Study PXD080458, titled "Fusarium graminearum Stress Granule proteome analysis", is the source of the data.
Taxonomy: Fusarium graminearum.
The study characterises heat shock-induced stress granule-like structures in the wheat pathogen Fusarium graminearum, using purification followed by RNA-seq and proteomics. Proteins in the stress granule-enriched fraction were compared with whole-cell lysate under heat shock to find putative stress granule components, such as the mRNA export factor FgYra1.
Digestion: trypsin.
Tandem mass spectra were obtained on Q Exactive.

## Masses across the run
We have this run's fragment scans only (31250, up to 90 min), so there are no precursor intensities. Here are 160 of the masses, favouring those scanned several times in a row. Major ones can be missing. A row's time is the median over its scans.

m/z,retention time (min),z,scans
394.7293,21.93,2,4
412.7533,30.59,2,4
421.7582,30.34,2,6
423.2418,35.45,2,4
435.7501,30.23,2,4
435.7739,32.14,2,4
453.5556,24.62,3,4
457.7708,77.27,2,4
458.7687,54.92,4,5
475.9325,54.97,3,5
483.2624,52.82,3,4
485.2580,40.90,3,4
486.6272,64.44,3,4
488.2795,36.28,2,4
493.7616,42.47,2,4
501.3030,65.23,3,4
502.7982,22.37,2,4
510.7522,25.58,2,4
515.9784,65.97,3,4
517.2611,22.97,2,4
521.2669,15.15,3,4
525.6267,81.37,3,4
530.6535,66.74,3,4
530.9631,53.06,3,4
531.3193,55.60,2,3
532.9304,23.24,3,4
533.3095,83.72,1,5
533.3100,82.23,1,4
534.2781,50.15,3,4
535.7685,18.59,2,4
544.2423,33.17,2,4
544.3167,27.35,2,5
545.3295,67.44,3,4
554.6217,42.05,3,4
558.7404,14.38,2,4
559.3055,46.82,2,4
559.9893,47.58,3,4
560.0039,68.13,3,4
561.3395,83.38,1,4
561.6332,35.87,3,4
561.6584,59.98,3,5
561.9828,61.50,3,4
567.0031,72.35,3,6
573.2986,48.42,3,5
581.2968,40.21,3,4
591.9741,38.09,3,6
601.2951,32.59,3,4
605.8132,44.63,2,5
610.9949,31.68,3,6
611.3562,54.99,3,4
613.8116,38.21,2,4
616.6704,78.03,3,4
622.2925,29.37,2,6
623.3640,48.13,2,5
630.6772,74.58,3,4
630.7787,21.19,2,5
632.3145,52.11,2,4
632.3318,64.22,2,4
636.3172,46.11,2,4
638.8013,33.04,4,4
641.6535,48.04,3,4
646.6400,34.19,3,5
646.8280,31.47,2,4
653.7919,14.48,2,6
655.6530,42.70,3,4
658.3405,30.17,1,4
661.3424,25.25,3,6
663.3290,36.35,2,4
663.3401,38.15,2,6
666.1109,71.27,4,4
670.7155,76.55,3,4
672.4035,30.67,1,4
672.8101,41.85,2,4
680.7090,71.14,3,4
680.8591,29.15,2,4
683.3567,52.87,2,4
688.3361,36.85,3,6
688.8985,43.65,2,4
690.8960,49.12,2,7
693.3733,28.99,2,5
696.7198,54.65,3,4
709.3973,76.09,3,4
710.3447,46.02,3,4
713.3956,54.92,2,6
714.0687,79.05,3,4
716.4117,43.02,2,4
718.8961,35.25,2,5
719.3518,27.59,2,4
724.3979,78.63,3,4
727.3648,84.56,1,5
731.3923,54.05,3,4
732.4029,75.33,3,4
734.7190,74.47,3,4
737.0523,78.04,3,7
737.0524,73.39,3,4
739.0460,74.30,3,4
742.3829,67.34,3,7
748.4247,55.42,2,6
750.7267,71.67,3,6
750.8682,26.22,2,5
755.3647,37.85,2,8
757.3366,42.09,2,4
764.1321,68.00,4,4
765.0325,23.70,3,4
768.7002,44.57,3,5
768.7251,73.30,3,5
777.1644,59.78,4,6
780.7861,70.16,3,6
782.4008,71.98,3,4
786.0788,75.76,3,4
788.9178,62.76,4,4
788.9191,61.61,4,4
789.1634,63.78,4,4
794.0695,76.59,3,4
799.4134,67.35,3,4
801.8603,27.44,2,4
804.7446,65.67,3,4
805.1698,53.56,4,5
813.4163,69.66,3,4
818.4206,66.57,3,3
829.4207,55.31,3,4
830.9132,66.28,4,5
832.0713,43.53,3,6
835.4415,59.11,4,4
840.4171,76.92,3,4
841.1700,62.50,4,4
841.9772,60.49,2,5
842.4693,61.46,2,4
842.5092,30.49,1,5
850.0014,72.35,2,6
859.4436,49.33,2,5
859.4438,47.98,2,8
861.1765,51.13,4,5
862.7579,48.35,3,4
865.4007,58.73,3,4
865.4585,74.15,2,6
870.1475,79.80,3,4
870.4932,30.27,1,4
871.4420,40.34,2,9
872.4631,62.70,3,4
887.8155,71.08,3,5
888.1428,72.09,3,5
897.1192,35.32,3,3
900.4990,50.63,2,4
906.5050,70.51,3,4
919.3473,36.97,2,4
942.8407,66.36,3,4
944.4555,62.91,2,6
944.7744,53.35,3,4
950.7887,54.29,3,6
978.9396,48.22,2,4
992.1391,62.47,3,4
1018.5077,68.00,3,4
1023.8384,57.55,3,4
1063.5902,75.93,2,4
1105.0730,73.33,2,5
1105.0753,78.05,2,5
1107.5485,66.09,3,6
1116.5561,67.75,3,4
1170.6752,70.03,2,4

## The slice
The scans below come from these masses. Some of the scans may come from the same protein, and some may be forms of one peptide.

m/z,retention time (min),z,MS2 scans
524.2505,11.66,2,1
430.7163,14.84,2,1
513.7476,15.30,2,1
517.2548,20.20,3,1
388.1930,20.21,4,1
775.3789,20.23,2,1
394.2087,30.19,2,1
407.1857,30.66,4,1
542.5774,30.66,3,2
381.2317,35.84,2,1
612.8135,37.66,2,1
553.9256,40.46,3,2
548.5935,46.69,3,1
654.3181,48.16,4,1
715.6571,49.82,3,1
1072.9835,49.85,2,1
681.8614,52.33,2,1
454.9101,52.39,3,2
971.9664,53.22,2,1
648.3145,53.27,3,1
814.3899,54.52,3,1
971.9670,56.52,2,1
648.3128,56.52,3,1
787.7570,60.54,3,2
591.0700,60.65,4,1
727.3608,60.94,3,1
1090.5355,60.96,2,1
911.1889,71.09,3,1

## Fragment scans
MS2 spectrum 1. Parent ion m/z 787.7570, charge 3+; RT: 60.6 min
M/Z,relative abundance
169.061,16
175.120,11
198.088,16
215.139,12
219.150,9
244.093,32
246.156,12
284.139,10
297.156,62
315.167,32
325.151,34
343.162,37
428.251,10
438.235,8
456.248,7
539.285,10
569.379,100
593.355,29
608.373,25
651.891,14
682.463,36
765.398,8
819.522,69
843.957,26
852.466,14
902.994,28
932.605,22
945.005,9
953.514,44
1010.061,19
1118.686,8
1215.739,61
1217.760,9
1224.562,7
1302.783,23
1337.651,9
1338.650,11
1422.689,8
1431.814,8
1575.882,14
Fragment assignments: 569.379 (y5) | 819.522 (y7) | 1215.739 (y10) | 953.514 (y17 2+) | 343.162 (b4) | 682.463 (y6) | 325.151 (b4-H2O) | 315.167 (a4) | 244.093 (b3) | 902.994 (y16 2+) | 843.957 (y15-NH3 2+) | 608.373 (y10 2+) | 1302.783 (y11) | 932.605 (y8) | 1010.061 (y18 2+) | 169.061 (b2-H2O) | 852.466 (y15 2+) | 1575.882 (y14) | 651.891 (y11 2+) | 215.139 (int. IT) | 246.156 (y2) | 175.120 (y1) | 539.285 (b6-H2O) | 284.139 (int. PW) | 428.251 (a5) | 945.005 (y17-NH3 2+) | 1431.814 (y12) | 438.235 (b5-H2O) | 1118.686 (y9) | 456.248 (b5)
Ranking: {"EGGVITTQGSESPWLHLPLIAR": 0.99}
Source protein: Uncharacterized protein (MDCFG202_LOCUS434260, A0A4U9EL66, Gibberella zeae)

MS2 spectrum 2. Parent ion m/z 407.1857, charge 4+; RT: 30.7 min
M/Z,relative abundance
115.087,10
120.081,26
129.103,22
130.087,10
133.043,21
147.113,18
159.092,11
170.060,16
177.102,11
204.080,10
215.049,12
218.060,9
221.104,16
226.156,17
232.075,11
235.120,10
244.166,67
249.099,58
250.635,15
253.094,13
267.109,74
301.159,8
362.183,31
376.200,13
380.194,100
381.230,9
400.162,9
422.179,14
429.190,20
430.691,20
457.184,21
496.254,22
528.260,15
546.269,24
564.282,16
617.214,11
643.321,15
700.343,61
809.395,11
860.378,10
Fragment assignments: 380.194 (b3) | 267.109 (b2) | 244.166 (y2) | 700.343 (y6) | 249.099 (b2-H2O) | 362.183 (b3-H2O) | 120.081 (immonium F) | 546.269 (b5-H2O) | 129.103 (y1-H2O) | 496.254 (y4) | 133.043 (immonium C(cam)) | 457.184 (int. GFDH) | 430.691 (y7 2+) | 147.113 (y1) | 226.156 (y2-H2O) | 564.282 (b5) | 643.321 (y5) | 422.179 (y7-NH3 2+) | 253.094 (int. DH) | 232.075 (int. AC(cam)) | 860.378 (y7) | 235.120 (int. HP) | 130.087 (y1-NH3) | 204.080 (int. AC(cam)-CO) | 400.162 (int. FDH) | 218.060 (int. C(cam)G)
Ranking: {"EHLPSMAC(cam)GFDHPK": 0.99}
Source protein: Uncharacterized protein (MDCFG202_LOCUS434260, A0A4U9EL66, Gibberella zeae)

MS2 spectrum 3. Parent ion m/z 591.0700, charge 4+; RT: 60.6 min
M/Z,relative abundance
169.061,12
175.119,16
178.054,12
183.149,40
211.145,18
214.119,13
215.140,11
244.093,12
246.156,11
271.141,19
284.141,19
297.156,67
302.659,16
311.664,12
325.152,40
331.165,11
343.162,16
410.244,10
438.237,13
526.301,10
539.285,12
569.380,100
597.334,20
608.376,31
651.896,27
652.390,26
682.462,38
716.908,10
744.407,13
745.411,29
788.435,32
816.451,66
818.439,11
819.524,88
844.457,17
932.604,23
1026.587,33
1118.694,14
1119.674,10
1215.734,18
Same neutral mass as scan 1, at another charge and at about the same time. The peaks in common include scan 1's y5, y6, y7, y8, y9, y10, y10 2+ and y11 2+.
Fragment assignments: 569.380 (y5) | 819.524 (y7) | 183.149 (int. LP-CO) | 325.152 (b4-H2O) | 682.462 (y6) | 788.435 (y14 2+) | 608.376 (y10 2+) | 651.896 (y11 2+) | 932.604 (y8) | 284.141 (int. PW) | 1215.734 (y10) | 211.145 (int. LP) | 343.162 (b4) | 175.119 (y1) | 1118.694 (y9) | 214.119 (int. GGV) | 438.237 (b5-H2O) | 169.061 (b2-H2O) | 244.093 (b3) | 539.285 (b6-H2O) | 246.156 (y2) | 215.140 (int. IT)
Ranking: {"EGGVITTQGSESPWLHLPLIAR": 0.99}
Source protein: Uncharacterized protein (MDCFG202_LOCUS434260, A0A4U9EL66, Gibberella zeae)

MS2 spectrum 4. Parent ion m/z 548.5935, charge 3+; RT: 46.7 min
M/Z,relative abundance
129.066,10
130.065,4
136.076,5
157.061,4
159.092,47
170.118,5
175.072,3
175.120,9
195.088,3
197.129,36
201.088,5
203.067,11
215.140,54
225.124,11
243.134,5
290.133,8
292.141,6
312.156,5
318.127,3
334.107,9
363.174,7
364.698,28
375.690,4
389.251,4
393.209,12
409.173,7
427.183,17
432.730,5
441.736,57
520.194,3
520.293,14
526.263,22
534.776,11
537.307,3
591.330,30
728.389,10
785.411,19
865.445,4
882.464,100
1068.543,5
Fragment assignments: 882.464 (y8) | 441.736 (y8 2+) | 215.140 (a2) | 159.092 (immonium W) | 591.330 (y5) | 364.698 (y6 2+) | 526.263 (y9-NH3 2+) | 785.411 (y7) | 427.183 (b4-H2O) | 520.293 (y4) | 393.209 (y7 2+) | 225.124 (b2-H2O) | 534.776 (y9 2+) | 203.067 (int. SD) | 728.389 (y6) | 175.120 (y1) | 334.107 (int. SDM) | 290.133 (int. MW-CO) | 292.141 (int. PGH) | 1068.543 (y9) | 312.156 (b3-H2O) | 243.134 (b2) | 432.730 (y8-H2O 2+) | 389.251 (y3) | 865.445 (y8-NH3) | 195.088 (int. GH) | 318.127 (int. MW) | 175.072 (int. SD-CO)
Ranking: {"EISDMWPGHAMTLR": 0.99}
Source protein: Uncharacterized protein (MDCFG202_LOCUS434260, A0A4U9EL66, Gibberella zeae)

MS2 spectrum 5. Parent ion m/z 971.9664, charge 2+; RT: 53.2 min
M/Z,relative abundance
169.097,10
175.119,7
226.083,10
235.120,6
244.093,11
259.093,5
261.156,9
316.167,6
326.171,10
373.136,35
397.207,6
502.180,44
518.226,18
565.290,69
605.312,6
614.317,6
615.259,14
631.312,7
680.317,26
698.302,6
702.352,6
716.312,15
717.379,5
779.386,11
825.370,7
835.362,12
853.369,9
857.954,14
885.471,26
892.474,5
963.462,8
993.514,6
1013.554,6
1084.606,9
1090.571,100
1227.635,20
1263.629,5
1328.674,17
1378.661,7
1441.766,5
Fragment assignments: 1090.571 (y9) | 565.290 (y4) | 502.180 (b4) | 373.136 (b3) | 680.317 (y5) | 1227.635 (y10) | 1328.674 (y11) | 716.312 (b6) | 615.259 (b5) | 835.362 (b7-H2O) | 779.386 (y6) | 244.093 (b2) | 226.083 (b2-H2O) | 853.369 (b7) | 963.462 (precursor-NH3 2+) | 175.119 (y1) | 1378.661 (b12) | 825.370 (a7) | 614.317 (y10 2+) | 605.312 (y10-H2O 2+) | 993.514 (y8) | 698.302 (b6-H2O) | 235.120 (int. HP) | 1263.629 (b11) | 892.474 (y7) | 1441.766 (y12) | 259.093 (int. EE)
Ranking: {"(ac)-SNEEITHPTIVDGWFR": 0.99}
Source protein: Uncharacterized protein (MDCFG202_LOCUS434260, A0A4U9EL66, Gibberella zeae)

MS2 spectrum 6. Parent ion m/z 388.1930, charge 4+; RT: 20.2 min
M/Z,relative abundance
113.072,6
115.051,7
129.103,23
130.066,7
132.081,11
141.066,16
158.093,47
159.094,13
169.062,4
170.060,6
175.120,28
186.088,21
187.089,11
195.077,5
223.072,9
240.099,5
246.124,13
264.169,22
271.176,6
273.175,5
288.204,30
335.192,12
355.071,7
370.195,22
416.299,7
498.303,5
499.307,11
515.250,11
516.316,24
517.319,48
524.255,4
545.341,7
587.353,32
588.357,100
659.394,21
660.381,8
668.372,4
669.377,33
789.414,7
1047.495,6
Fragment assignments: 158.093 (y1-NH3) | 288.204 (y2) | 175.120 (y1) | 264.169 (y4-H2O 2+) | 246.124 (a2) | 159.094 (immonium W) | 515.250 (y8-H2O 2+) | 789.414 (y6) | 416.299 (y3) | 545.341 (y4) | 1047.495 (y8) | 271.176 (y2-NH3) | 273.175 (y4 2+) | 524.255 (y8 2+)
Ranking: {"SWTKEEEDEKLR": 0.99}
Source protein: Uncharacterized protein (MDCFG202_LOCUS434260, A0A4U9EL66, Gibberella zeae)

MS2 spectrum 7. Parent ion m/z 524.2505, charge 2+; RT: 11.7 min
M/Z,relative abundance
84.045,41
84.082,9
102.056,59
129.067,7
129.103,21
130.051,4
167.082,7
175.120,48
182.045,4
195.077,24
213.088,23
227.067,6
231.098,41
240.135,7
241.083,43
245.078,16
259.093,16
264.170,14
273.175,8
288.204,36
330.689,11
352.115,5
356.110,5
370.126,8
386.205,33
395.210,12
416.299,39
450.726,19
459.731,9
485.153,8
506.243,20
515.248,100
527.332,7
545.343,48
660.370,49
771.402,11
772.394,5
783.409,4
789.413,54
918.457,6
Relative to scan 6, this peptide measures about 502.26 Da lighter. Shared peaks include that scan's y1, y2, y3, y4, y4 2+ and y6.
Fragment assignments: 515.248 (precursor-H2O 2+) | 102.056 (a1) | 789.413 (y6) | 660.370 (y5) | 175.120 (y1) | 545.343 (y4) | 241.083 (b2-H2O) | 231.098 (a2) | 84.045 (immonium E-H2O) | 416.299 (y3) | 288.204 (y2) | 386.205 (y6-H2O 2+) | 450.726 (y7-H2O 2+) | 245.078 (int. ED) | 259.093 (b2) | 264.170 (y4-H2O 2+) | 395.210 (y6 2+) | 771.402 (y6-H2O) | 330.689 (y5 2+) | 84.082 (immonium K-NH3) | 459.731 (y7 2+) | 273.175 (y4 2+) | 370.126 (b3-H2O) | 485.153 (b4-H2O) | 527.332 (y4-H2O) | 918.457 (y7) | 227.067 (int. ED-H2O) | 772.394 (y6-NH3)
Ranking: {"EEEDEKLR": 0.99}
Source protein: Uncharacterized protein (MDCFG202_LOCUS434260, A0A4U9EL66, Gibberella zeae)

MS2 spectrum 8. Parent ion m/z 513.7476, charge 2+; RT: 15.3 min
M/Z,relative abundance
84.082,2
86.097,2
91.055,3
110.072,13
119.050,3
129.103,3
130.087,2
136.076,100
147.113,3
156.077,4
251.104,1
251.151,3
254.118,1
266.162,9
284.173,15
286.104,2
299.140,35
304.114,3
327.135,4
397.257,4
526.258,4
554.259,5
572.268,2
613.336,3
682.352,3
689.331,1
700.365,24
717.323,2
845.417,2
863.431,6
Fragment assignments: 136.076 (immonium Y) | 299.140 (a2) | 700.365 (y6) | 284.173 (y2) | 110.072 (immonium H) | 266.162 (y2-H2O) | 863.431 (y7) | 327.135 (b2) | 397.257 (y3) | 613.336 (y5) | 304.114 (int. SSE) | 682.352 (y6-H2O) | 147.113 (y1) | 129.103 (y1-H2O) | 251.151 (int. IH) | 286.104 (int. SSE-H2O) | 84.082 (immonium K-NH3) | 845.417 (y7-H2O) | 86.097 (immonium L/I) | 130.087 (y1-NH3) | 251.104 (int. YS)
Ranking: {"YYSSEIHK": 0.99}
Source protein: Uncharacterized protein (MDCFG202_LOCUS434260, A0A4U9EL66, Gibberella zeae)

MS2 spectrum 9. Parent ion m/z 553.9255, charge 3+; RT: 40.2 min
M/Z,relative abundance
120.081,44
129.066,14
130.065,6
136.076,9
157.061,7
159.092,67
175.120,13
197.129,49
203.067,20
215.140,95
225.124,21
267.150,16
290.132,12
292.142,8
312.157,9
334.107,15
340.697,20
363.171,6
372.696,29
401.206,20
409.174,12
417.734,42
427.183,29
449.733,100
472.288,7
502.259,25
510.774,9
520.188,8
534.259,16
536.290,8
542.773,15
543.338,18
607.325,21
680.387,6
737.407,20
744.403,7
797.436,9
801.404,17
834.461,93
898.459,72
Relative to scan 4, this peptide measures about 16.00 Da heavier. The peaks in common include that scan's y1. Shifted by that mass, divided by the ion's charge: scan 4's y4 to 536.290, y5 to 607.325, y6 2+ to 372.696, y7 to 801.404, y7 2+ to 401.206.
Fragment assignments: 449.733 (y8 2+) | 215.140 (a2) | 834.461 (y8-CH4SO) | 898.459 (y8) | 159.092 (immonium W) | 417.734 (y8-CH4SO 2+) | 427.183 (b4-H2O) | 372.696 (y6 2+) | 607.325 (y5) | 225.124 (b2-H2O) | 340.697 (y6-CH4SO 2+) | 401.206 (y7 2+) | 737.407 (y7-CH4SO) | 203.067 (int. SD) | 801.404 (y7) | 534.259 (y9-NH3 2+) | 542.773 (y9 2+) | 334.107 (int. SDM) | 175.120 (y1) | 312.157 (b3-H2O) | 510.774 (y9-CH4SO 2+) | 536.290 (y4) | 520.188 (int. SDMW) | 292.142 (int. PGH) | 472.288 (y4-CH4SO) | 680.387 (y6-CH4SO)
Ranking: {"EISDMWPGHAM(ox)TLR": 0.99}
Source protein: Uncharacterized protein (MDCFG202_LOCUS434260, A0A4U9EL66, Gibberella zeae)

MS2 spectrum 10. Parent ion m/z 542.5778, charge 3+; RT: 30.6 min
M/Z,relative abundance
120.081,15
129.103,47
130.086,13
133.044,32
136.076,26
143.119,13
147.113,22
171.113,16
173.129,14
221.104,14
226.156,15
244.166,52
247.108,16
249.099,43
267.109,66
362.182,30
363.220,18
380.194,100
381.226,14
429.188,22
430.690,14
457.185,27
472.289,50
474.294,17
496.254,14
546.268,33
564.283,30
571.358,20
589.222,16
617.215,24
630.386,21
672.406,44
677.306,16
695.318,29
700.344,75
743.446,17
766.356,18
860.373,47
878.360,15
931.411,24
Same neutral mass as scan 2, at another charge and at about the same time. Shared peaks include scan 2's b3, b5, y1, y2, y4, y6, y7 and y7 2+.
Fragment assignments: 380.194 (b3) | 700.344 (y6) | 267.109 (b2) | 244.166 (y2) | 860.373 (y7) | 129.103 (y1-H2O) | 249.099 (b2-H2O) | 546.268 (b5-H2O) | 133.044 (immonium C(cam)) | 362.182 (b3-H2O) | 564.283 (b5) | 695.318 (b6) | 457.185 (int. GFDH) | 931.411 (y8) | 147.113 (y1) | 766.356 (b7) | 677.306 (b6-H2O) | 120.081 (immonium F) | 226.156 (y2-H2O) | 381.226 (y3) | 496.254 (y4) | 430.690 (y7 2+) | 130.086 (y1-NH3)
Ranking: {"EHLPSMAC(cam)GFDHPK": 0.99}
Source protein: Uncharacterized protein (MDCFG202_LOCUS434260, A0A4U9EL66, Gibberella zeae)

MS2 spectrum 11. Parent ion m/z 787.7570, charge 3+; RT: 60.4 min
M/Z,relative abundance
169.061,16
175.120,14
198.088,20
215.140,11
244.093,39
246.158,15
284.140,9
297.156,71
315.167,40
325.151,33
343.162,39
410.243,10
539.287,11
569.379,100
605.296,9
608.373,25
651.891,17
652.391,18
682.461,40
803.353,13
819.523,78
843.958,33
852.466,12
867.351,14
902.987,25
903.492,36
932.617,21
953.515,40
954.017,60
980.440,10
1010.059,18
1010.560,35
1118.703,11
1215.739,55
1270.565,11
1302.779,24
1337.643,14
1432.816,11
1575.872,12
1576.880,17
Same precursor as scan 1 and at about the same time. The peaks in common include that scan's y10 2+, y11, y11 2+, y14, y15 2+, y16 2+, y17 2+ and y18 2+.
Fragment assignments: 569.379 (y5) | 819.523 (y7) | 954.017 (y17 2+ isotope) | 1215.739 (y10) | 315.167 (a4) | 682.461 (y6) | 953.515 (y17 2+) | 343.162 (b4) | 244.093 (b3) | 903.492 (y16 2+ isotope) | 1010.560 (y18 2+ isotope) | 325.151 (b4-H2O) | 843.958 (y15-NH3 2+) | 902.987 (y16 2+) | 608.373 (y10 2+) | 1302.779 (y11) | 932.617 (y8) | 1010.059 (y18 2+) | 652.391 (y11 2+ isotope) | 1576.880 (y14 isotope) | 651.891 (y11 2+) | 169.061 (b2-H2O) | 246.158 (y2) | 175.120 (y1) | 1575.872 (y14) | 852.466 (y15 2+) | 539.287 (b6-H2O) | 215.140 (int. IT) | 284.140 (int. PW)
Ranking: {"EGGVITTQGSESPWLHLPLIAR": 0.99}
Source protein: Uncharacterized protein (MDCFG202_LOCUS434260, A0A4U9EL66, Gibberella zeae)

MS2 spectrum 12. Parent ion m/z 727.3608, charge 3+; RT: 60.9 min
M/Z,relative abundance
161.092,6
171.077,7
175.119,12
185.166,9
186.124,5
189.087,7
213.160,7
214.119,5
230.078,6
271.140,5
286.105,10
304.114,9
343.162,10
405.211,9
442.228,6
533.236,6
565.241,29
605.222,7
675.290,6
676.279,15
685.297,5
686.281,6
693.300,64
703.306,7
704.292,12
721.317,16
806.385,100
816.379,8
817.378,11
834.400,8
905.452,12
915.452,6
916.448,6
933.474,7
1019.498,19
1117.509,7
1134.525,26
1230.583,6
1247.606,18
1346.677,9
Fragment assignments: 806.385 (y6) | 693.300 (y5) | 565.241 (y4) | 1134.525 (y9) | 1019.498 (y8) | 1247.606 (y10) | 721.317 (b7) | 676.279 (y5-NH3) | 175.119 (y1) | 905.452 (y7) | 704.292 (b7-NH3) | 817.378 (b8-NH3) | 286.105 (b3-H2O) | 343.162 (int. LDN) | 1346.677 (y11) | 304.114 (b3) | 405.211 (y3) | 185.166 (int. VL-CO) | 834.400 (b8) | 171.077 (b2-H2O) | 213.160 (int. VL) | 189.087 (b2) | 605.222 (b6-NH3) | 703.306 (b7-H2O) | 933.474 (b9) | 1230.583 (y10-NH3) | 442.228 (int. VLDN) | 916.448 (b9-NH3) | 230.078 (int. DN) | 161.092 (a2) | 675.290 (y5-H2O) | 915.452 (b9-H2O) | 214.119 (int. NV) | 186.124 (int. NV-CO) | 271.140 (int. GNV)
Ranking: {"STDFGNVLVLDNVIQC(cam)TER": 0.99}
Source protein: Uncharacterized protein (MDCFG202_LOCUS434260, A0A4U9EL66, Gibberella zeae)

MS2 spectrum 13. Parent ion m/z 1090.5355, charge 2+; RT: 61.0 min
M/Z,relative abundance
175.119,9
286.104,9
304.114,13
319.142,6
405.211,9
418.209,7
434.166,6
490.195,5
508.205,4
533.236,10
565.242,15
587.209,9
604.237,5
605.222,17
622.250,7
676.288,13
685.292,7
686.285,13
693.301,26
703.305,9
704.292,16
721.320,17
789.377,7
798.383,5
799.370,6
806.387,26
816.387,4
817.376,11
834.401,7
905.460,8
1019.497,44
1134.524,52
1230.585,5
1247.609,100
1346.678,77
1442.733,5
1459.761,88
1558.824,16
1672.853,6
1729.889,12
Same neutral mass as scan 12, at another charge and at about the same time. The peaks in common include scan 12's y4, y5, y6, y7, y8, y9, y10 and y11.
Fragment assignments: 1247.609 (y10) | 1459.761 (y12) | 1346.678 (y11) | 1134.524 (y9) | 1019.497 (y8) | 806.387 (y6) | 693.301 (y5) | 721.320 (b7) | 605.222 (b6-NH3) | 704.292 (b7-NH3) | 1558.824 (y13) | 565.242 (y4) | 304.114 (b3) | 1729.889 (y15) | 817.376 (b8-NH3) | 175.119 (y1) | 286.104 (b3-H2O) | 405.211 (y3) | 703.305 (b7-H2O) | 905.460 (y7) | 834.401 (b8) | 418.209 (int. FGNV) | 622.250 (b6) | 434.166 (int. DFGN) | 319.142 (int. FGN) | 604.237 (b6-H2O) | 1442.733 (y12-NH3) | 1230.585 (y10-NH3) | 490.195 (b5-H2O) | 508.205 (b5) | 816.387 (b8-H2O)
Ranking: {"STDFGNVLVLDNVIQC(cam)TER": 0.99}
Source protein: Uncharacterized protein (MDCFG202_LOCUS434260, A0A4U9EL66, Gibberella zeae)

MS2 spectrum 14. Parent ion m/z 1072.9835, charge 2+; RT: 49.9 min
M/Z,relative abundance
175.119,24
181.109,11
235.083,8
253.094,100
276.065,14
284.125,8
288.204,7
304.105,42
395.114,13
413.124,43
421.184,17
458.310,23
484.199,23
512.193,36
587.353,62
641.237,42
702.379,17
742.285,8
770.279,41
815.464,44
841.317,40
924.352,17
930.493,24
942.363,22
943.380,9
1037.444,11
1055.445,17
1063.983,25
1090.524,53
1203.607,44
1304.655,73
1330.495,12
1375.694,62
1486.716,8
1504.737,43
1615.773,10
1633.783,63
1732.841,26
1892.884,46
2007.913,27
Fragment assignments: 253.094 (b2) | 1304.655 (y11) | 1633.783 (y14) | 587.353 (y5) | 1375.694 (y12) | 1090.524 (y9) | 1892.884 (y16) | 1203.607 (y10) | 815.464 (y7) | 1504.737 (y13) | 413.124 (b3) | 641.237 (b5) | 770.279 (b6) | 841.317 (b7) | 512.193 (b4) | 2007.913 (y17) | 1732.841 (y15) | 1063.983 (precursor-H2O 2+) | 175.119 (y1) | 930.493 (y8) | 458.310 (y4) | 484.199 (a4) | 942.363 (b8) | 1055.445 (b9) | 702.379 (y6) | 924.352 (b8-H2O) | 276.065 (int. DC(cam)) | 395.114 (b3-H2O) | 1037.444 (b9-H2O) | 1615.773 (y14-H2O) | 235.083 (b2-H2O) | 742.285 (a6) | 1486.716 (y13-H2O) | 288.204 (y2)
Ranking: {"HDC(cam)VEEATLC(cam)DIDEAVIR": 0.99}
Source protein: Uncharacterized protein (MDCFG202_LOCUS434260, A0A4U9EL66, Gibberella zeae)

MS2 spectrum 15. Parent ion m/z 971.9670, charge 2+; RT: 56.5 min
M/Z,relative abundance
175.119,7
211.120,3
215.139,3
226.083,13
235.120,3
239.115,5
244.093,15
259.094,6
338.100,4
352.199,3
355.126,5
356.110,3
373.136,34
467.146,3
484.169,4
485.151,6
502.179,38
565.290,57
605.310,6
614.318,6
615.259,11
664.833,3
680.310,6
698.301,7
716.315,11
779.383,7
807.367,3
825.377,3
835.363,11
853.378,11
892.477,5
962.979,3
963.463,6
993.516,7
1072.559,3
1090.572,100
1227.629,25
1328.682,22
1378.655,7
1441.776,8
The same precursor as scan 5, but 3 min later. The peaks in common include that scan's y6, y7, y8, y9, y10, y10 2+, y11 and y12.
Fragment assignments: 1090.572 (y9) | 565.290 (y4) | 502.179 (b4) | 373.136 (b3) | 1227.629 (y10) | 1328.682 (y11) | 244.093 (b2) | 226.083 (b2-H2O) | 853.378 (b7) | 835.363 (b7-H2O) | 615.259 (b5) | 716.315 (b6) | 1441.776 (y12) | 698.301 (b6-H2O) | 1378.655 (b12) | 175.119 (y1) | 779.383 (y6) | 993.516 (y8) | 963.463 (precursor-NH3 2+) | 614.318 (y10 2+) | 680.310 (y5) | 605.310 (y10-H2O 2+) | 485.151 (b4-NH3) | 259.094 (int. EE) | 355.126 (b3-H2O) | 892.477 (y7) | 239.115 (int. TH) | 484.169 (b4-H2O) | 211.120 (int. TH-CO) | 215.139 (int. IT) | 352.199 (int. ITH) | 356.110 (b3-NH3) | 235.120 (int. HP) | 1072.559 (y9-H2O) | 962.979 (precursor-H2O 2+) | 825.377 (a7) | 664.833 (y11 2+)
Ranking: {"(ac)-SNEEITHPTIVDGWFR": 0.99}
Source protein: Uncharacterized protein (MDCFG202_LOCUS434260, A0A4U9EL66, Gibberella zeae)

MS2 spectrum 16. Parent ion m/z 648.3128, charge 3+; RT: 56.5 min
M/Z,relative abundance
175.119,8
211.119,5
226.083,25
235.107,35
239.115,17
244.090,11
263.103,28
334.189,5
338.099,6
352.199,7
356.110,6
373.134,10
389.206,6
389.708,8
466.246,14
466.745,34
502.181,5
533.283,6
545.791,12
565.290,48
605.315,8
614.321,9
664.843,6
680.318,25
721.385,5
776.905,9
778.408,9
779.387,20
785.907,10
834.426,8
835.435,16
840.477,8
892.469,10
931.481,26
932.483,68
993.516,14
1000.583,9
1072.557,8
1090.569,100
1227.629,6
The same neutral mass as scan 5, in a different charge state, but 3 min later. Recurring here: scan 5's y4, y5, y6, y7, y8, y9, y10 and y10 2+.
Fragment assignments: 1090.569 (y9) | 565.290 (y4) | 680.318 (y5) | 226.083 (b2-H2O) | 779.387 (y6) | 239.115 (int. TH) | 993.516 (y8) | 545.791 (y9 2+) | 244.090 (b2) | 373.134 (b3) | 892.469 (y7) | 785.907 (y13 2+) | 614.321 (y10 2+) | 776.905 (y13-H2O 2+) | 1072.557 (y9-H2O) | 605.315 (y10-H2O 2+) | 175.119 (y1) | 352.199 (int. ITH) | 356.110 (b3-NH3) | 1227.629 (y10) | 664.843 (y11 2+) | 502.181 (b4) | 721.385 (y12 2+) | 211.119 (int. TH-CO) | 334.189 (int. ITH-H2O)
Ranking: {"(ac)-SNEEITHPTIVDGWFR": 0.99}
Source protein: Uncharacterized protein (MDCFG202_LOCUS434260, A0A4U9EL66, Gibberella zeae)

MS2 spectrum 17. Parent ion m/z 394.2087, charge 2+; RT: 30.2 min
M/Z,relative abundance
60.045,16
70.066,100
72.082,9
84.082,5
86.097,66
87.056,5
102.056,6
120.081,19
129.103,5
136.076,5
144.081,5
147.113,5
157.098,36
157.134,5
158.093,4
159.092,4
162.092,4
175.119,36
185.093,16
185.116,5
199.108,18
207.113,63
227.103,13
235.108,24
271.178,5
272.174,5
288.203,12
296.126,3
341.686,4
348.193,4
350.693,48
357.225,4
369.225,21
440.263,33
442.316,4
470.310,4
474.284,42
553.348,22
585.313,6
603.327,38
Fragment assignments: 70.066 (immonium P) | 86.097 (immonium L/I) | 350.693 (y6 2+) | 603.327 (y5) | 157.098 (a2) | 175.119 (y1) | 60.045 (a1) | 185.093 (b2) | 585.313 (y5-H2O) | 272.174 (y2) | 341.686 (y6-H2O 2+) | 158.093 (y1-NH3)
Ranking: {"SPSMIPR": 0.40}
Source protein: Chromosome 1, complete genome (FG10095.1, I1S077, Gibberella zeae), if the peptide is right
Further peaks fit a co-eluting peptide: SFIAPPR [z=2] - 235.108 (b2) | 348.193 (b3) | 369.225 (y3) | 440.263 (y4) | 553.348 (y5)

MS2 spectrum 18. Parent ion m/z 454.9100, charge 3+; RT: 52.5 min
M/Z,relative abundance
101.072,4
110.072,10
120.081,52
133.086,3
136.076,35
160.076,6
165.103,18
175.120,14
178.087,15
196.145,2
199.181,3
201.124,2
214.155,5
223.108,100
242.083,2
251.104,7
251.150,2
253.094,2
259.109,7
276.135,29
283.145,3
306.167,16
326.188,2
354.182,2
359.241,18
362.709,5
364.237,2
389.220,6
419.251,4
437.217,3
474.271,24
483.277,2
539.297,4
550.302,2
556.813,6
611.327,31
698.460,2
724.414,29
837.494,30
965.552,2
Fragment assignments: 223.108 (a2) | 120.081 (immonium F) | 136.076 (immonium Y) | 611.327 (y5) | 837.494 (y7) | 724.414 (y6) | 276.135 (int. FQ) | 474.271 (y4) | 359.241 (y3) | 306.167 (y5 2+) | 175.120 (y1) | 110.072 (immonium H) | 251.104 (b2) | 389.220 (int. FQL) | 556.813 (y9 2+) | 362.709 (y6 2+) | 101.072 (immonium Q) | 419.251 (y7 2+) | 437.217 (int. LHDA) | 965.552 (y8) | 251.150 (int. LH) | 253.094 (int. HD) | 483.277 (y8 2+) | 364.237 (int. LLH)
Ranking: {"SYFQLLHDALR": 0.99}
Source protein: Uncharacterized protein (MDCFG202_LOCUS434260, A0A4U9EL66, Gibberella zeae)

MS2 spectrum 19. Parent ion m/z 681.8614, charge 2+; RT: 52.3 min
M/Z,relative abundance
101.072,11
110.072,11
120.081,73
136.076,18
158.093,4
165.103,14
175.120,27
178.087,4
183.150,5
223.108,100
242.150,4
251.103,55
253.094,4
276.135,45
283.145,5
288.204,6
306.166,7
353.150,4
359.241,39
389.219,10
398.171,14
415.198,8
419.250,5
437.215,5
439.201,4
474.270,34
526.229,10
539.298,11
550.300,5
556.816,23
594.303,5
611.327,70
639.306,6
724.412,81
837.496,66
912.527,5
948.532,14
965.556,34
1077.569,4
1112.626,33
Same neutral mass as scan 18, in a different charge state and at about the same time. Recurring here: that scan's y4, y5, y5 2+, y6, y7, y7 2+, y8 and y9 2+.
Fragment assignments: 223.108 (a2) | 724.412 (y6) | 120.081 (immonium F) | 611.327 (y5) | 837.496 (y7) | 251.103 (b2) | 276.135 (int. FQ) | 359.241 (y3) | 474.270 (y4) | 965.556 (y8) | 1112.626 (y9) | 175.120 (y1) | 556.816 (y9 2+) | 136.076 (immonium Y) | 398.171 (b3) | 948.532 (y8-NH3) | 101.072 (immonium Q) | 110.072 (immonium H) | 526.229 (b4) | 389.219 (int. FQL) | 306.166 (y5 2+) | 288.204 (y2) | 419.250 (y7 2+) | 594.303 (y5-NH3) | 437.215 (int. LHDA) | 253.094 (int. HD) | 242.150 (int. QL) | 158.093 (y1-NH3) | 439.201 (int. YFQ)
Ranking: {"SYFQLLHDALR": 0.99}
Source protein: Uncharacterized protein (MDCFG202_LOCUS434260, A0A4U9EL66, Gibberella zeae)

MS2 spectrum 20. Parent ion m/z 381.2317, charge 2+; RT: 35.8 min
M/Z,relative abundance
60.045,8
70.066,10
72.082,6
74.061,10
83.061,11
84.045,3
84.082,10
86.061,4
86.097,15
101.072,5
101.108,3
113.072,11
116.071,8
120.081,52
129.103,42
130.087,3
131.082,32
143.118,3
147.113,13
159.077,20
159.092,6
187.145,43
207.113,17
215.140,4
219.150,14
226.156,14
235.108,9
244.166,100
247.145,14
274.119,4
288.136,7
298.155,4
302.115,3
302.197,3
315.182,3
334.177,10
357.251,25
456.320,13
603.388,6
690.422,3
Fragment assignments: 244.166 (y2) | 120.081 (immonium F) | 129.103 (y1-H2O) | 131.082 (a2) | 357.251 (y3) | 159.077 (b2) | 207.113 (int. SF-CO) | 86.097 (immonium L/I) | 219.150 (int. FV-CO) | 226.156 (y2-H2O) | 247.145 (int. FV) | 147.113 (y1) | 456.320 (y4) | 84.082 (immonium K-NH3) | 334.177 (int. SFV) | 70.066 (immonium P) | 235.108 (int. SF) | 60.045 (immonium S) | 288.136 (b3-H2O) | 72.082 (immonium V) | 603.388 (y5) | 690.422 (y6) | 130.087 (y1-NH3) | 302.197 (y5 2+) | 101.108 (immonium K)
Ranking: {"ASFVLPK": 0.99}
Source protein: Uncharacterized protein (MDCFG202_LOCUS434260, A0A4U9EL66, Gibberella zeae)

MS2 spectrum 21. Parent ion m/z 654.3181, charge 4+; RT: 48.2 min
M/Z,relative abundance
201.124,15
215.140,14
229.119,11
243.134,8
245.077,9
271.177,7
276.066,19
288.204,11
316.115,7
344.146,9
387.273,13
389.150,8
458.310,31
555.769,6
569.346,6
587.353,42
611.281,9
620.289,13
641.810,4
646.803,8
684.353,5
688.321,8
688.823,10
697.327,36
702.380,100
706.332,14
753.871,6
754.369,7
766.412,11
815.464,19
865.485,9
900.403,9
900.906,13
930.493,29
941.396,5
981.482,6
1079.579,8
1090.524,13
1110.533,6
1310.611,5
Relative to scan 14, this peptide measures about 469.29 Da heavier. Recurring here: that scan's y2, y4, y5, y6, y7, y8 and y9. Shifted by that mass: scan 14's b4 to 981.482 (b8 here), b5 to 1110.533 (b9 here), b7 to 1310.611 (b11 here).
Fragment assignments: 702.380 (y6) | 587.353 (y5) | 697.327 (b12-H2O 2+) | 458.310 (y4) | 930.493 (y8) | 815.464 (y7) | 276.066 (int. DC(cam)) | 201.124 (int. VE-CO) | 215.140 (a2) | 706.332 (b12 2+) | 1090.524 (y9) | 387.273 (y3) | 620.289 (b10 2+) | 900.906 (b15 2+ isotope) | 288.204 (y2) | 229.119 (int. VE) | 344.146 (int. DID) | 900.403 (b15 2+) | 611.281 (b10-H2O 2+) | 245.077 (int. DE) | 243.134 (b2) | 389.150 (int. C(cam)VE) | 646.803 (b11-H2O 2+) | 316.115 (int. DEA) | 271.177 (y2-NH3) | 754.369 (b13-NH3 2+) | 981.482 (b8) | 1110.533 (b9) | 753.871 (b13-H2O 2+) | 569.346 (y5-H2O) | 555.769 (b9 2+) | 1310.611 (b11)
Ranking: {"EIVKHDC(cam)VEEATLC(cam)DIDEAVIR": 0.99}
Source protein: Uncharacterized protein (MDCFG202_LOCUS434260, A0A4U9EL66, Gibberella zeae)

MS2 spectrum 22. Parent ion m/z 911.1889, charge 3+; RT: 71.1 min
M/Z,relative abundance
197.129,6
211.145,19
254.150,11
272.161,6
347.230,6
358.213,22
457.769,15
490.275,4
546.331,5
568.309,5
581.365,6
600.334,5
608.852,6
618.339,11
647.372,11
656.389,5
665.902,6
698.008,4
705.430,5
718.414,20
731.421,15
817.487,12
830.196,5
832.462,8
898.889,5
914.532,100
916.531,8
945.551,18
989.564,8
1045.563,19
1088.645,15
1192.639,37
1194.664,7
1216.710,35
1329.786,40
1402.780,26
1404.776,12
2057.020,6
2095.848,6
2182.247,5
Fragment assignments: 914.532 (y9) | 1329.786 (b13) | 1192.639 (y11) | 1216.710 (b12) | 1402.780 (y13) | 358.213 (int. PIF) | 718.414 (y7) | 1045.563 (y10) | 211.145 (int. LP) | 1088.645 (b11) | 457.769 (y9 2+) | 817.487 (y8) | 618.339 (int. PHGVVQ) | 647.372 (y6) | 254.150 (b3-H2O) | 989.564 (b10) | 347.230 (y3) | 608.852 (b12 2+) | 272.161 (b3) | 581.365 (b6-H2O) | 197.129 (int. PV) | 600.334 (b12-NH3 2+) | 546.331 (y5) | 568.309 (int. PVATQA) | 656.389 (b13-H2O 2+) | 490.275 (int. PHGVV)
Ranking: {"ASILTLPHGVVQLPIFMPVATQASLK": 0.99}
Source protein: Queuine tRNA-ribosyltransferase catalytic subunit 1 (FUG_LOCUS18813, A0A4E9E3S3, Gibberella zeae)

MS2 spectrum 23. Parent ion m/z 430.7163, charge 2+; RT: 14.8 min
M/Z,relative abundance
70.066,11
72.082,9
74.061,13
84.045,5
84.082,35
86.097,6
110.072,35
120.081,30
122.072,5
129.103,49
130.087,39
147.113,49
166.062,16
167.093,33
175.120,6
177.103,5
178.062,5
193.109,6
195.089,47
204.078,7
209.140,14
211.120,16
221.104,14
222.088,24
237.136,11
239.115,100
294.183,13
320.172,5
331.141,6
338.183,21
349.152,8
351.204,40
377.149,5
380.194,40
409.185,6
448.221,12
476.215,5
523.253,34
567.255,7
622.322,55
Fragment assignments: 239.115 (b2) | 622.322 (y6) | 147.113 (y1) | 129.103 (y1-H2O) | 380.194 (y7 2+) | 351.204 (y3) | 130.087 (y1-NH3) | 110.072 (immonium H) | 84.082 (immonium K-NH3) | 523.253 (y5) | 120.081 (immonium F) | 338.183 (b3) | 211.120 (a2) | 221.104 (b2-H2O) | 209.140 (int. HV-CO) | 74.061 (a1) | 294.183 (y2) | 448.221 (y4-H2O) | 237.136 (int. HV) | 72.082 (immonium V) | 567.255 (b6) | 409.185 (int. HVGD) | 320.172 (b3-H2O) | 377.149 (int. GDGF)
Ranking: {"THVGDGFK": 0.99}
Source protein: Uncharacterized protein (MDCFG202_LOCUS434260, A0A4U9EL66, Gibberella zeae)

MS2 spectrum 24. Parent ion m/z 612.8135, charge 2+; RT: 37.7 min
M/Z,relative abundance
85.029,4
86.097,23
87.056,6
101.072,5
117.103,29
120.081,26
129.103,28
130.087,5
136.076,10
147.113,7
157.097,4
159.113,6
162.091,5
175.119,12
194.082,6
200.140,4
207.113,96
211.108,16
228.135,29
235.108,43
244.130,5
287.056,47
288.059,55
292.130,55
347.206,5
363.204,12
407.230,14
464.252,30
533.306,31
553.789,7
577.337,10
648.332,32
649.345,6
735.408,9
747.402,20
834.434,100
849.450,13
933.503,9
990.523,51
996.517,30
Fragment assignments: 834.434 (y8) | 207.113 (a2) | 292.130 (b3) | 990.523 (y10) | 235.108 (b2) | 648.332 (y6) | 533.306 (y5) | 129.103 (int. GV-CO) | 120.081 (immonium F) | 747.402 (y7) | 175.119 (y1) | 933.503 (y9) | 244.130 (int. GVS) | 347.206 (y3) | 157.097 (int. GV)
Ranking: {"SFGVSVDSVTAR": 0.99}
Source protein: Ribokinase (FUG_LOCUS89380, A0A2H3HDL5, Gibberella zeae)

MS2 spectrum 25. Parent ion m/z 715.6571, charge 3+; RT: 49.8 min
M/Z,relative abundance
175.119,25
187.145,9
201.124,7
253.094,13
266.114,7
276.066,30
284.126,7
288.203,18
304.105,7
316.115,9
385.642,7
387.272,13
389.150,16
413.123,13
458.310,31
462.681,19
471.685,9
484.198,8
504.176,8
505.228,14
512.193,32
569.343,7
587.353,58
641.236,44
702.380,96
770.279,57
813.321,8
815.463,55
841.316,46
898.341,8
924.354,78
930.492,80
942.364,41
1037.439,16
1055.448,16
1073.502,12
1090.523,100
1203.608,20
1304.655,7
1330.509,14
The same neutral mass as scan 14, at another charge and at about the same time. Recurring here: that scan's y4, y5, y6, y7, y8, y9, y10 and y11.
Fragment assignments: 1090.523 (y9) | 702.380 (y6) | 930.492 (y8) | 924.354 (b8-H2O) | 587.353 (y5) | 770.279 (b6) | 815.463 (y7) | 841.316 (b7) | 641.236 (b5) | 942.364 (b8) | 512.193 (b4) | 458.310 (y4) | 276.066 (int. DC(cam)) | 175.119 (y1) | 1203.608 (y10) | 462.681 (b8-H2O 2+) | 288.203 (y2) | 1055.448 (b9) | 1037.439 (b9-H2O) | 389.150 (int. C(cam)VE) | 1330.509 (b11) | 253.094 (b2) | 387.272 (y3) | 413.123 (b3) | 1073.502 (y9-NH3) | 316.115 (int. DEA) | 471.685 (b8 2+) | 813.321 (a7) | 484.198 (a4) | 504.176 (int. DC(cam)VE) | 385.642 (b6 2+) | 569.343 (y5-H2O) | 1304.655 (y11)
Ranking: {"HDC(cam)VEEATLC(cam)DIDEAVIR": 0.99}
Source protein: Uncharacterized protein (MDCFG202_LOCUS434260, A0A4U9EL66, Gibberella zeae)

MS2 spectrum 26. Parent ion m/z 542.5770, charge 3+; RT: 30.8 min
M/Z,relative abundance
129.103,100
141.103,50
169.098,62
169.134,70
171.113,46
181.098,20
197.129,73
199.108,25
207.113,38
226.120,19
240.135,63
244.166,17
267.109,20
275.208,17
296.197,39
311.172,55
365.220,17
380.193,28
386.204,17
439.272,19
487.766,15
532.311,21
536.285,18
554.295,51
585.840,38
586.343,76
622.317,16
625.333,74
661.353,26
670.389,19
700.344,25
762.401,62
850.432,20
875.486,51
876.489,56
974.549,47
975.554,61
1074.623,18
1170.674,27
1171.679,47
Same precursor as scan 10 and at about the same time. Recurring here: that scan's b2, b3, y2 and y6.
Fragment assignments: 129.103 (y1-H2O) | 380.193 (b3) | 700.344 (y6) | 267.109 (b2) | 244.166 (y2)
Ranking: {"EHLPSMAC(cam)GFDHPK": 0.90}
Source protein: Uncharacterized protein (MDCFG202_LOCUS434260, A0A4U9EL66, Gibberella zeae)
Further peaks fit a co-eluting peptide: ADKPAAAPTPAPVVLTEEQKK [z=4] - 275.208 (y2) | 532.311 (y4) | 554.295 (b6) | 625.333 (b7) | 661.353 (y5) | 762.401 (y6) | 875.486 (y7) | 974.549 (y8) | 1170.674 (y10)

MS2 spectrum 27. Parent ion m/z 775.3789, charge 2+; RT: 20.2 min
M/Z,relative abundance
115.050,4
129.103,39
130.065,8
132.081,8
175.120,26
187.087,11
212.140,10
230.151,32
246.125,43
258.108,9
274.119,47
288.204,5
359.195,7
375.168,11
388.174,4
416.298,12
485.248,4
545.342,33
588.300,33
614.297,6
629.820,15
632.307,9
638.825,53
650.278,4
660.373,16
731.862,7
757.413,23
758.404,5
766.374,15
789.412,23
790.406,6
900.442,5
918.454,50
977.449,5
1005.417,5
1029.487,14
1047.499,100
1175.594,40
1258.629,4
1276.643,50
The same neutral mass as scan 6, at another charge and at about the same time. The peaks in common include that scan's y1, y2, y3, y4, y6 and y8.
Fragment assignments: 1047.499 (y8) | 638.825 (y10 2+) | 1276.643 (y10) | 918.454 (y7) | 274.119 (b2) | 246.125 (a2) | 1175.594 (y9) | 545.342 (y4) | 588.300 (y9 2+) | 230.151 (int. TK) | 175.120 (y1) | 789.412 (y6) | 660.373 (y5) | 766.374 (precursor-H2O 2+) | 629.820 (y10-H2O 2+) | 1029.487 (y8-H2O) | 416.298 (y3) | 375.168 (b3) | 212.140 (int. TK-H2O) | 632.307 (b5) | 731.862 (y11 2+) | 359.195 (int. TKE) | 614.297 (b5-H2O) | 1005.417 (b8) | 900.442 (y7-H2O) | 288.204 (y2) | 485.248 (b4-H2O) | 1258.629 (y10-H2O)
Ranking: {"SWTKEEEDEKLR": 0.99}
Source protein: Uncharacterized protein (MDCFG202_LOCUS434260, A0A4U9EL66, Gibberella zeae)

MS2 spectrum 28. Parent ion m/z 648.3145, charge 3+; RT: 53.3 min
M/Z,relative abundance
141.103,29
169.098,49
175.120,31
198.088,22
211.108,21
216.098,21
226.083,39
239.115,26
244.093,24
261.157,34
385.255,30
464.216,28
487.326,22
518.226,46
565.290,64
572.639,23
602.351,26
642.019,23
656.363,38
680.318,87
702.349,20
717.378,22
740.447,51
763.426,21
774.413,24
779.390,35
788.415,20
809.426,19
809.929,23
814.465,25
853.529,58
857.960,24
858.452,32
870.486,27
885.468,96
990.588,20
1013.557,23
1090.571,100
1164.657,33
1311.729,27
Same neutral mass as scan 15, in a different charge state, but 3 min earlier. Recurring here: scan 15's b2, y1, y4, y5, y6 and y9.
Fragment assignments: 1090.571 (y9) | 680.318 (y5) | 565.290 (y4) | 226.083 (b2-H2O) | 779.390 (y6) | 175.120 (y1) | 244.093 (b2) | 216.098 (a2)
Ranking: {"(ac)-SNEEITHPTIVDGWFR": 0.90}
Source protein: Uncharacterized protein (MDCFG202_LOCUS434260, A0A4U9EL66, Gibberella zeae)

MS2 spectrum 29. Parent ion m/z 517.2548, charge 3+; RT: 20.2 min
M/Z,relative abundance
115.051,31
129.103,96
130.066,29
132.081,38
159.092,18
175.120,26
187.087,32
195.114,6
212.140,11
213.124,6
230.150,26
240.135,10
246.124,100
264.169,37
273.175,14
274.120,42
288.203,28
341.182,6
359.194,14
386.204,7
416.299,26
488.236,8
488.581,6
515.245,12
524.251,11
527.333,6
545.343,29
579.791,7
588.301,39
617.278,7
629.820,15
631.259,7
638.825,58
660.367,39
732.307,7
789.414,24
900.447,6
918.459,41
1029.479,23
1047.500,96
The same neutral mass as scan 6, at another charge and at about the same time. The peaks in common include scan 6's y1, y2, y3, y4, y4 2+, y6, y8 and y8 2+.
Fragment assignments: 246.124 (a2) | 1047.500 (y8) | 638.825 (y10 2+) | 274.120 (b2) | 918.459 (y7) | 660.367 (y5) | 588.301 (y9 2+) | 264.169 (y4-H2O 2+) | 545.343 (y4) | 288.203 (y2) | 230.150 (int. TK) | 416.299 (y3) | 175.120 (y1) | 789.414 (y6) | 1029.479 (y8-H2O) | 159.092 (immonium W) | 629.820 (y10-H2O 2+) | 359.194 (int. TKE) | 273.175 (y4 2+) | 515.245 (y8-H2O 2+) | 212.140 (int. TK-H2O) | 524.251 (y8 2+) | 488.236 (int. TKEE) | 579.791 (y9-NH3 2+) | 386.204 (y6-H2O 2+) | 900.447 (y7-H2O) | 527.333 (y4-H2O) | 341.182 (int. TKE-H2O)
Ranking: {"SWTKEEEDEKLR": 0.99}
Source protein: Uncharacterized protein (MDCFG202_LOCUS434260, A0A4U9EL66, Gibberella zeae)

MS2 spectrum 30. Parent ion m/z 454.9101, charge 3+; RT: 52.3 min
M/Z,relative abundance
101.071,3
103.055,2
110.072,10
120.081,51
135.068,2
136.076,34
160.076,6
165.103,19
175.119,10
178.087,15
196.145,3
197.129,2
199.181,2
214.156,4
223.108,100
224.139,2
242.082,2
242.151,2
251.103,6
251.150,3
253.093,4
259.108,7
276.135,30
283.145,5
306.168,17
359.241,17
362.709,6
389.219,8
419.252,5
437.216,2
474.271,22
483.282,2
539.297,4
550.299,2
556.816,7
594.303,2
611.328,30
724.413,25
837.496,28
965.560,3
Same neutral mass as scan 19, at another charge and at about the same time. Shared peaks include that scan's y4, y5, y5 2+, y6, y7, y7 2+, y8 and y9 2+.
Fragment assignments: 223.108 (a2) | 120.081 (immonium F) | 136.076 (immonium Y) | 276.135 (int. FQ) | 611.328 (y5) | 837.496 (y7) | 724.413 (y6) | 474.271 (y4) | 306.168 (y5 2+) | 359.241 (y3) | 175.119 (y1) | 110.072 (immonium H) | 389.219 (int. FQL) | 556.816 (y9 2+) | 251.103 (b2) | 362.709 (y6 2+) | 419.252 (y7 2+) | 253.093 (int. HD) | 214.156 (int. QL-CO) | 965.560 (y8) | 101.071 (immonium Q) | 251.150 (int. LH) | 483.282 (y8 2+) | 437.216 (int. LHDA) | 242.151 (int. QL) | 594.303 (y5-NH3)
Ranking: {"SYFQLLHDALR": 0.99}
Source protein: Uncharacterized protein (MDCFG202_LOCUS434260, A0A4U9EL66, Gibberella zeae)

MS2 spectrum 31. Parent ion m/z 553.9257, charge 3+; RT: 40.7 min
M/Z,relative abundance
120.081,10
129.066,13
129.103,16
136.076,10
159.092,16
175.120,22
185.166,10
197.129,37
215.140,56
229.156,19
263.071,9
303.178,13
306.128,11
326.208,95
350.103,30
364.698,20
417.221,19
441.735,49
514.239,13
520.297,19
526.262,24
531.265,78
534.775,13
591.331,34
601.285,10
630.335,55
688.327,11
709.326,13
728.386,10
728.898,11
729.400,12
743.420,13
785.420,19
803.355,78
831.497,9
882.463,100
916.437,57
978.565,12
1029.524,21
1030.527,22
Compared with scan 4, this peptide measures about 16.00 Da heavier. The peaks in common include scan 4's y4, y5, y6, y6 2+, y7, y8, y8 2+ and y9 2+.
Fragment assignments: 882.463 (y8) | 215.140 (a2) | 441.735 (y8 2+) | 591.331 (y5) | 350.103 (int. SDM(ox)) | 526.262 (y9-NH3 2+) | 175.120 (y1) | 364.698 (y6 2+) | 417.221 (int. AMTL) | 785.420 (y7) | 520.297 (y4) | 159.092 (immonium W) | 709.326 (y12 2+) | 534.775 (y9 2+) | 728.386 (y6)
Ranking: {"EISDM(ox)WPGHAMTLR": 0.99}
Source protein: Uncharacterized protein (MDCFG202_LOCUS434260, A0A4U9EL66, Gibberella zeae)

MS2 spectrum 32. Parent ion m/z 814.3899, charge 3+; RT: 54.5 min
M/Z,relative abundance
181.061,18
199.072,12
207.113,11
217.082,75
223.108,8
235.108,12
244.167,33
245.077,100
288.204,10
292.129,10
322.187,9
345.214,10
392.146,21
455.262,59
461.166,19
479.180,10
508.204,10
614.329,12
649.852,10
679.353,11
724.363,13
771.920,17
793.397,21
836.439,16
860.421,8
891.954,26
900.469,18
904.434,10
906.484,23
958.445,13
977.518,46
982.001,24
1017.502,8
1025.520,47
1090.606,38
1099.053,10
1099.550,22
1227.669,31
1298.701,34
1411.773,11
Fragment assignments: 245.077 (b2) | 217.082 (a2) | 455.262 (y4) | 1025.520 (y18 2+) | 977.518 (y9) | 1090.606 (y10) | 1298.701 (y12) | 244.167 (y2) | 1227.669 (y11) | 891.954 (y16-NH3 2+) | 982.001 (y17 2+) | 906.484 (y8) | 1099.550 (y19 2+ isotope) | 793.397 (y7) | 392.146 (b3) | 461.166 (b4-H2O) | 900.469 (y16 2+) | 771.920 (y14 2+) | 836.439 (y15 2+) | 235.108 (int. FS) | 614.329 (y11 2+) | 679.353 (y6) | 207.113 (int. FS-CO) | 1411.773 (y13) | 479.180 (b4) | 1099.053 (y19 2+) | 292.129 (int. YQ) | 508.204 (int. SYQE) | 649.852 (y12 2+) | 322.187 (int. IAH)
Ranking: {"DEFSYQEMIAHLALNSHPNPK": 0.99}
Source protein: Uncharacterized protein (MDCFG202_LOCUS434260, A0A4U9EL66, Gibberella zeae)

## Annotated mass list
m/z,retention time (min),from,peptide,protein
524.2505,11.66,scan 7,EEEDEKLR,Uncharacterized protein (A0A4U9EL66)
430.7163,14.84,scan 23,THVGDGFK,Uncharacterized protein (A0A4U9EL66)
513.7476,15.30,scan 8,YYSSEIHK,Uncharacterized protein (A0A4U9EL66)
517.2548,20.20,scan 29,SWTKEEEDEKLR,Uncharacterized protein (A0A4U9EL66)
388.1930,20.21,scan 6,SWTKEEEDEKLR,Uncharacterized protein (A0A4U9EL66)
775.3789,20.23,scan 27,SWTKEEEDEKLR,Uncharacterized protein (A0A4U9EL66)
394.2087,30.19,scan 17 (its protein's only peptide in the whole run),SPSMIPR (only a guess),"Chromosome 1, complete genome (I1S077), if the peptide is right (rests on one peptide)"
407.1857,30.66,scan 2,EHLPSMAC(cam)GFDHPK,Uncharacterized protein (A0A4U9EL66)
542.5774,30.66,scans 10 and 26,EHLPSMAC(cam)GFDHPK,Uncharacterized protein (A0A4U9EL66)
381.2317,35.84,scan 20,ASFVLPK,Uncharacterized protein (A0A4U9EL66)
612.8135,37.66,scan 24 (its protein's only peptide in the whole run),SFGVSVDSVTAR,Ribokinase (A0A2H3HDL5) (rests on one peptide)
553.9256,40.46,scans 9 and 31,EISDMWPGHAM(ox)TLR,Uncharacterized protein (A0A4U9EL66)
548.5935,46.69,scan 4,EISDMWPGHAMTLR,Uncharacterized protein (A0A4U9EL66)
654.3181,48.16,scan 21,EIVKHDC(cam)VEEATLC(cam)DIDEAVIR,Uncharacterized protein (A0A4U9EL66)
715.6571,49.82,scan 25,HDC(cam)VEEATLC(cam)DIDEAVIR,Uncharacterized protein (A0A4U9EL66)
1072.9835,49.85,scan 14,HDC(cam)VEEATLC(cam)DIDEAVIR,Uncharacterized protein (A0A4U9EL66)
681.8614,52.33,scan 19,SYFQLLHDALR,Uncharacterized protein (A0A4U9EL66)
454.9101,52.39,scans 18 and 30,SYFQLLHDALR,Uncharacterized protein (A0A4U9EL66)
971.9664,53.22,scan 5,(ac)-SNEEITHPTIVDGWFR,Uncharacterized protein (A0A4U9EL66)
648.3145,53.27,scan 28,(ac)-SNEEITHPTIVDGWFR,Uncharacterized protein (A0A4U9EL66)
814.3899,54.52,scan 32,DEFSYQEMIAHLALNSHPNPK,Uncharacterized protein (A0A4U9EL66)
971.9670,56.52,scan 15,(ac)-SNEEITHPTIVDGWFR,Uncharacterized protein (A0A4U9EL66)
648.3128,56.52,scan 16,(ac)-SNEEITHPTIVDGWFR,Uncharacterized protein (A0A4U9EL66)
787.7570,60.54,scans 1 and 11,EGGVITTQGSESPWLHLPLIAR,Uncharacterized protein (A0A4U9EL66)
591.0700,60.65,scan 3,EGGVITTQGSESPWLHLPLIAR,Uncharacterized protein (A0A4U9EL66)
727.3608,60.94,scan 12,STDFGNVLVLDNVIQC(cam)TER,Uncharacterized protein (A0A4U9EL66)
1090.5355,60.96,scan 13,STDFGNVLVLDNVIQC(cam)TER,Uncharacterized protein (A0A4U9EL66)
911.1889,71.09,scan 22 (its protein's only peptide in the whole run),ASILTLPHGVVQLPIFMPVATQASLK,Queuine tRNA-ribosyltransferase catalytic subunit 1 (A0A4E9E3S3) (rests on one peptide)

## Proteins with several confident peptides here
- Scans 1, 2, 3, 4, 5, 6, 7, 8, 9, 10, 11, 12, 13, 14, 15, 16, 18, 19, 20, 21, 23, 25, 26, 27, 28, 29, 30, 31 and 32: 14 peptides of Uncharacterized protein (MDCFG202_LOCUS434260, A0A4U9EL66, Gibberella zeae). These scans cover residues 99-128, 148-187, 202-223, 227-240, 243-250, 280-312 and 358-384 of its 391 residues.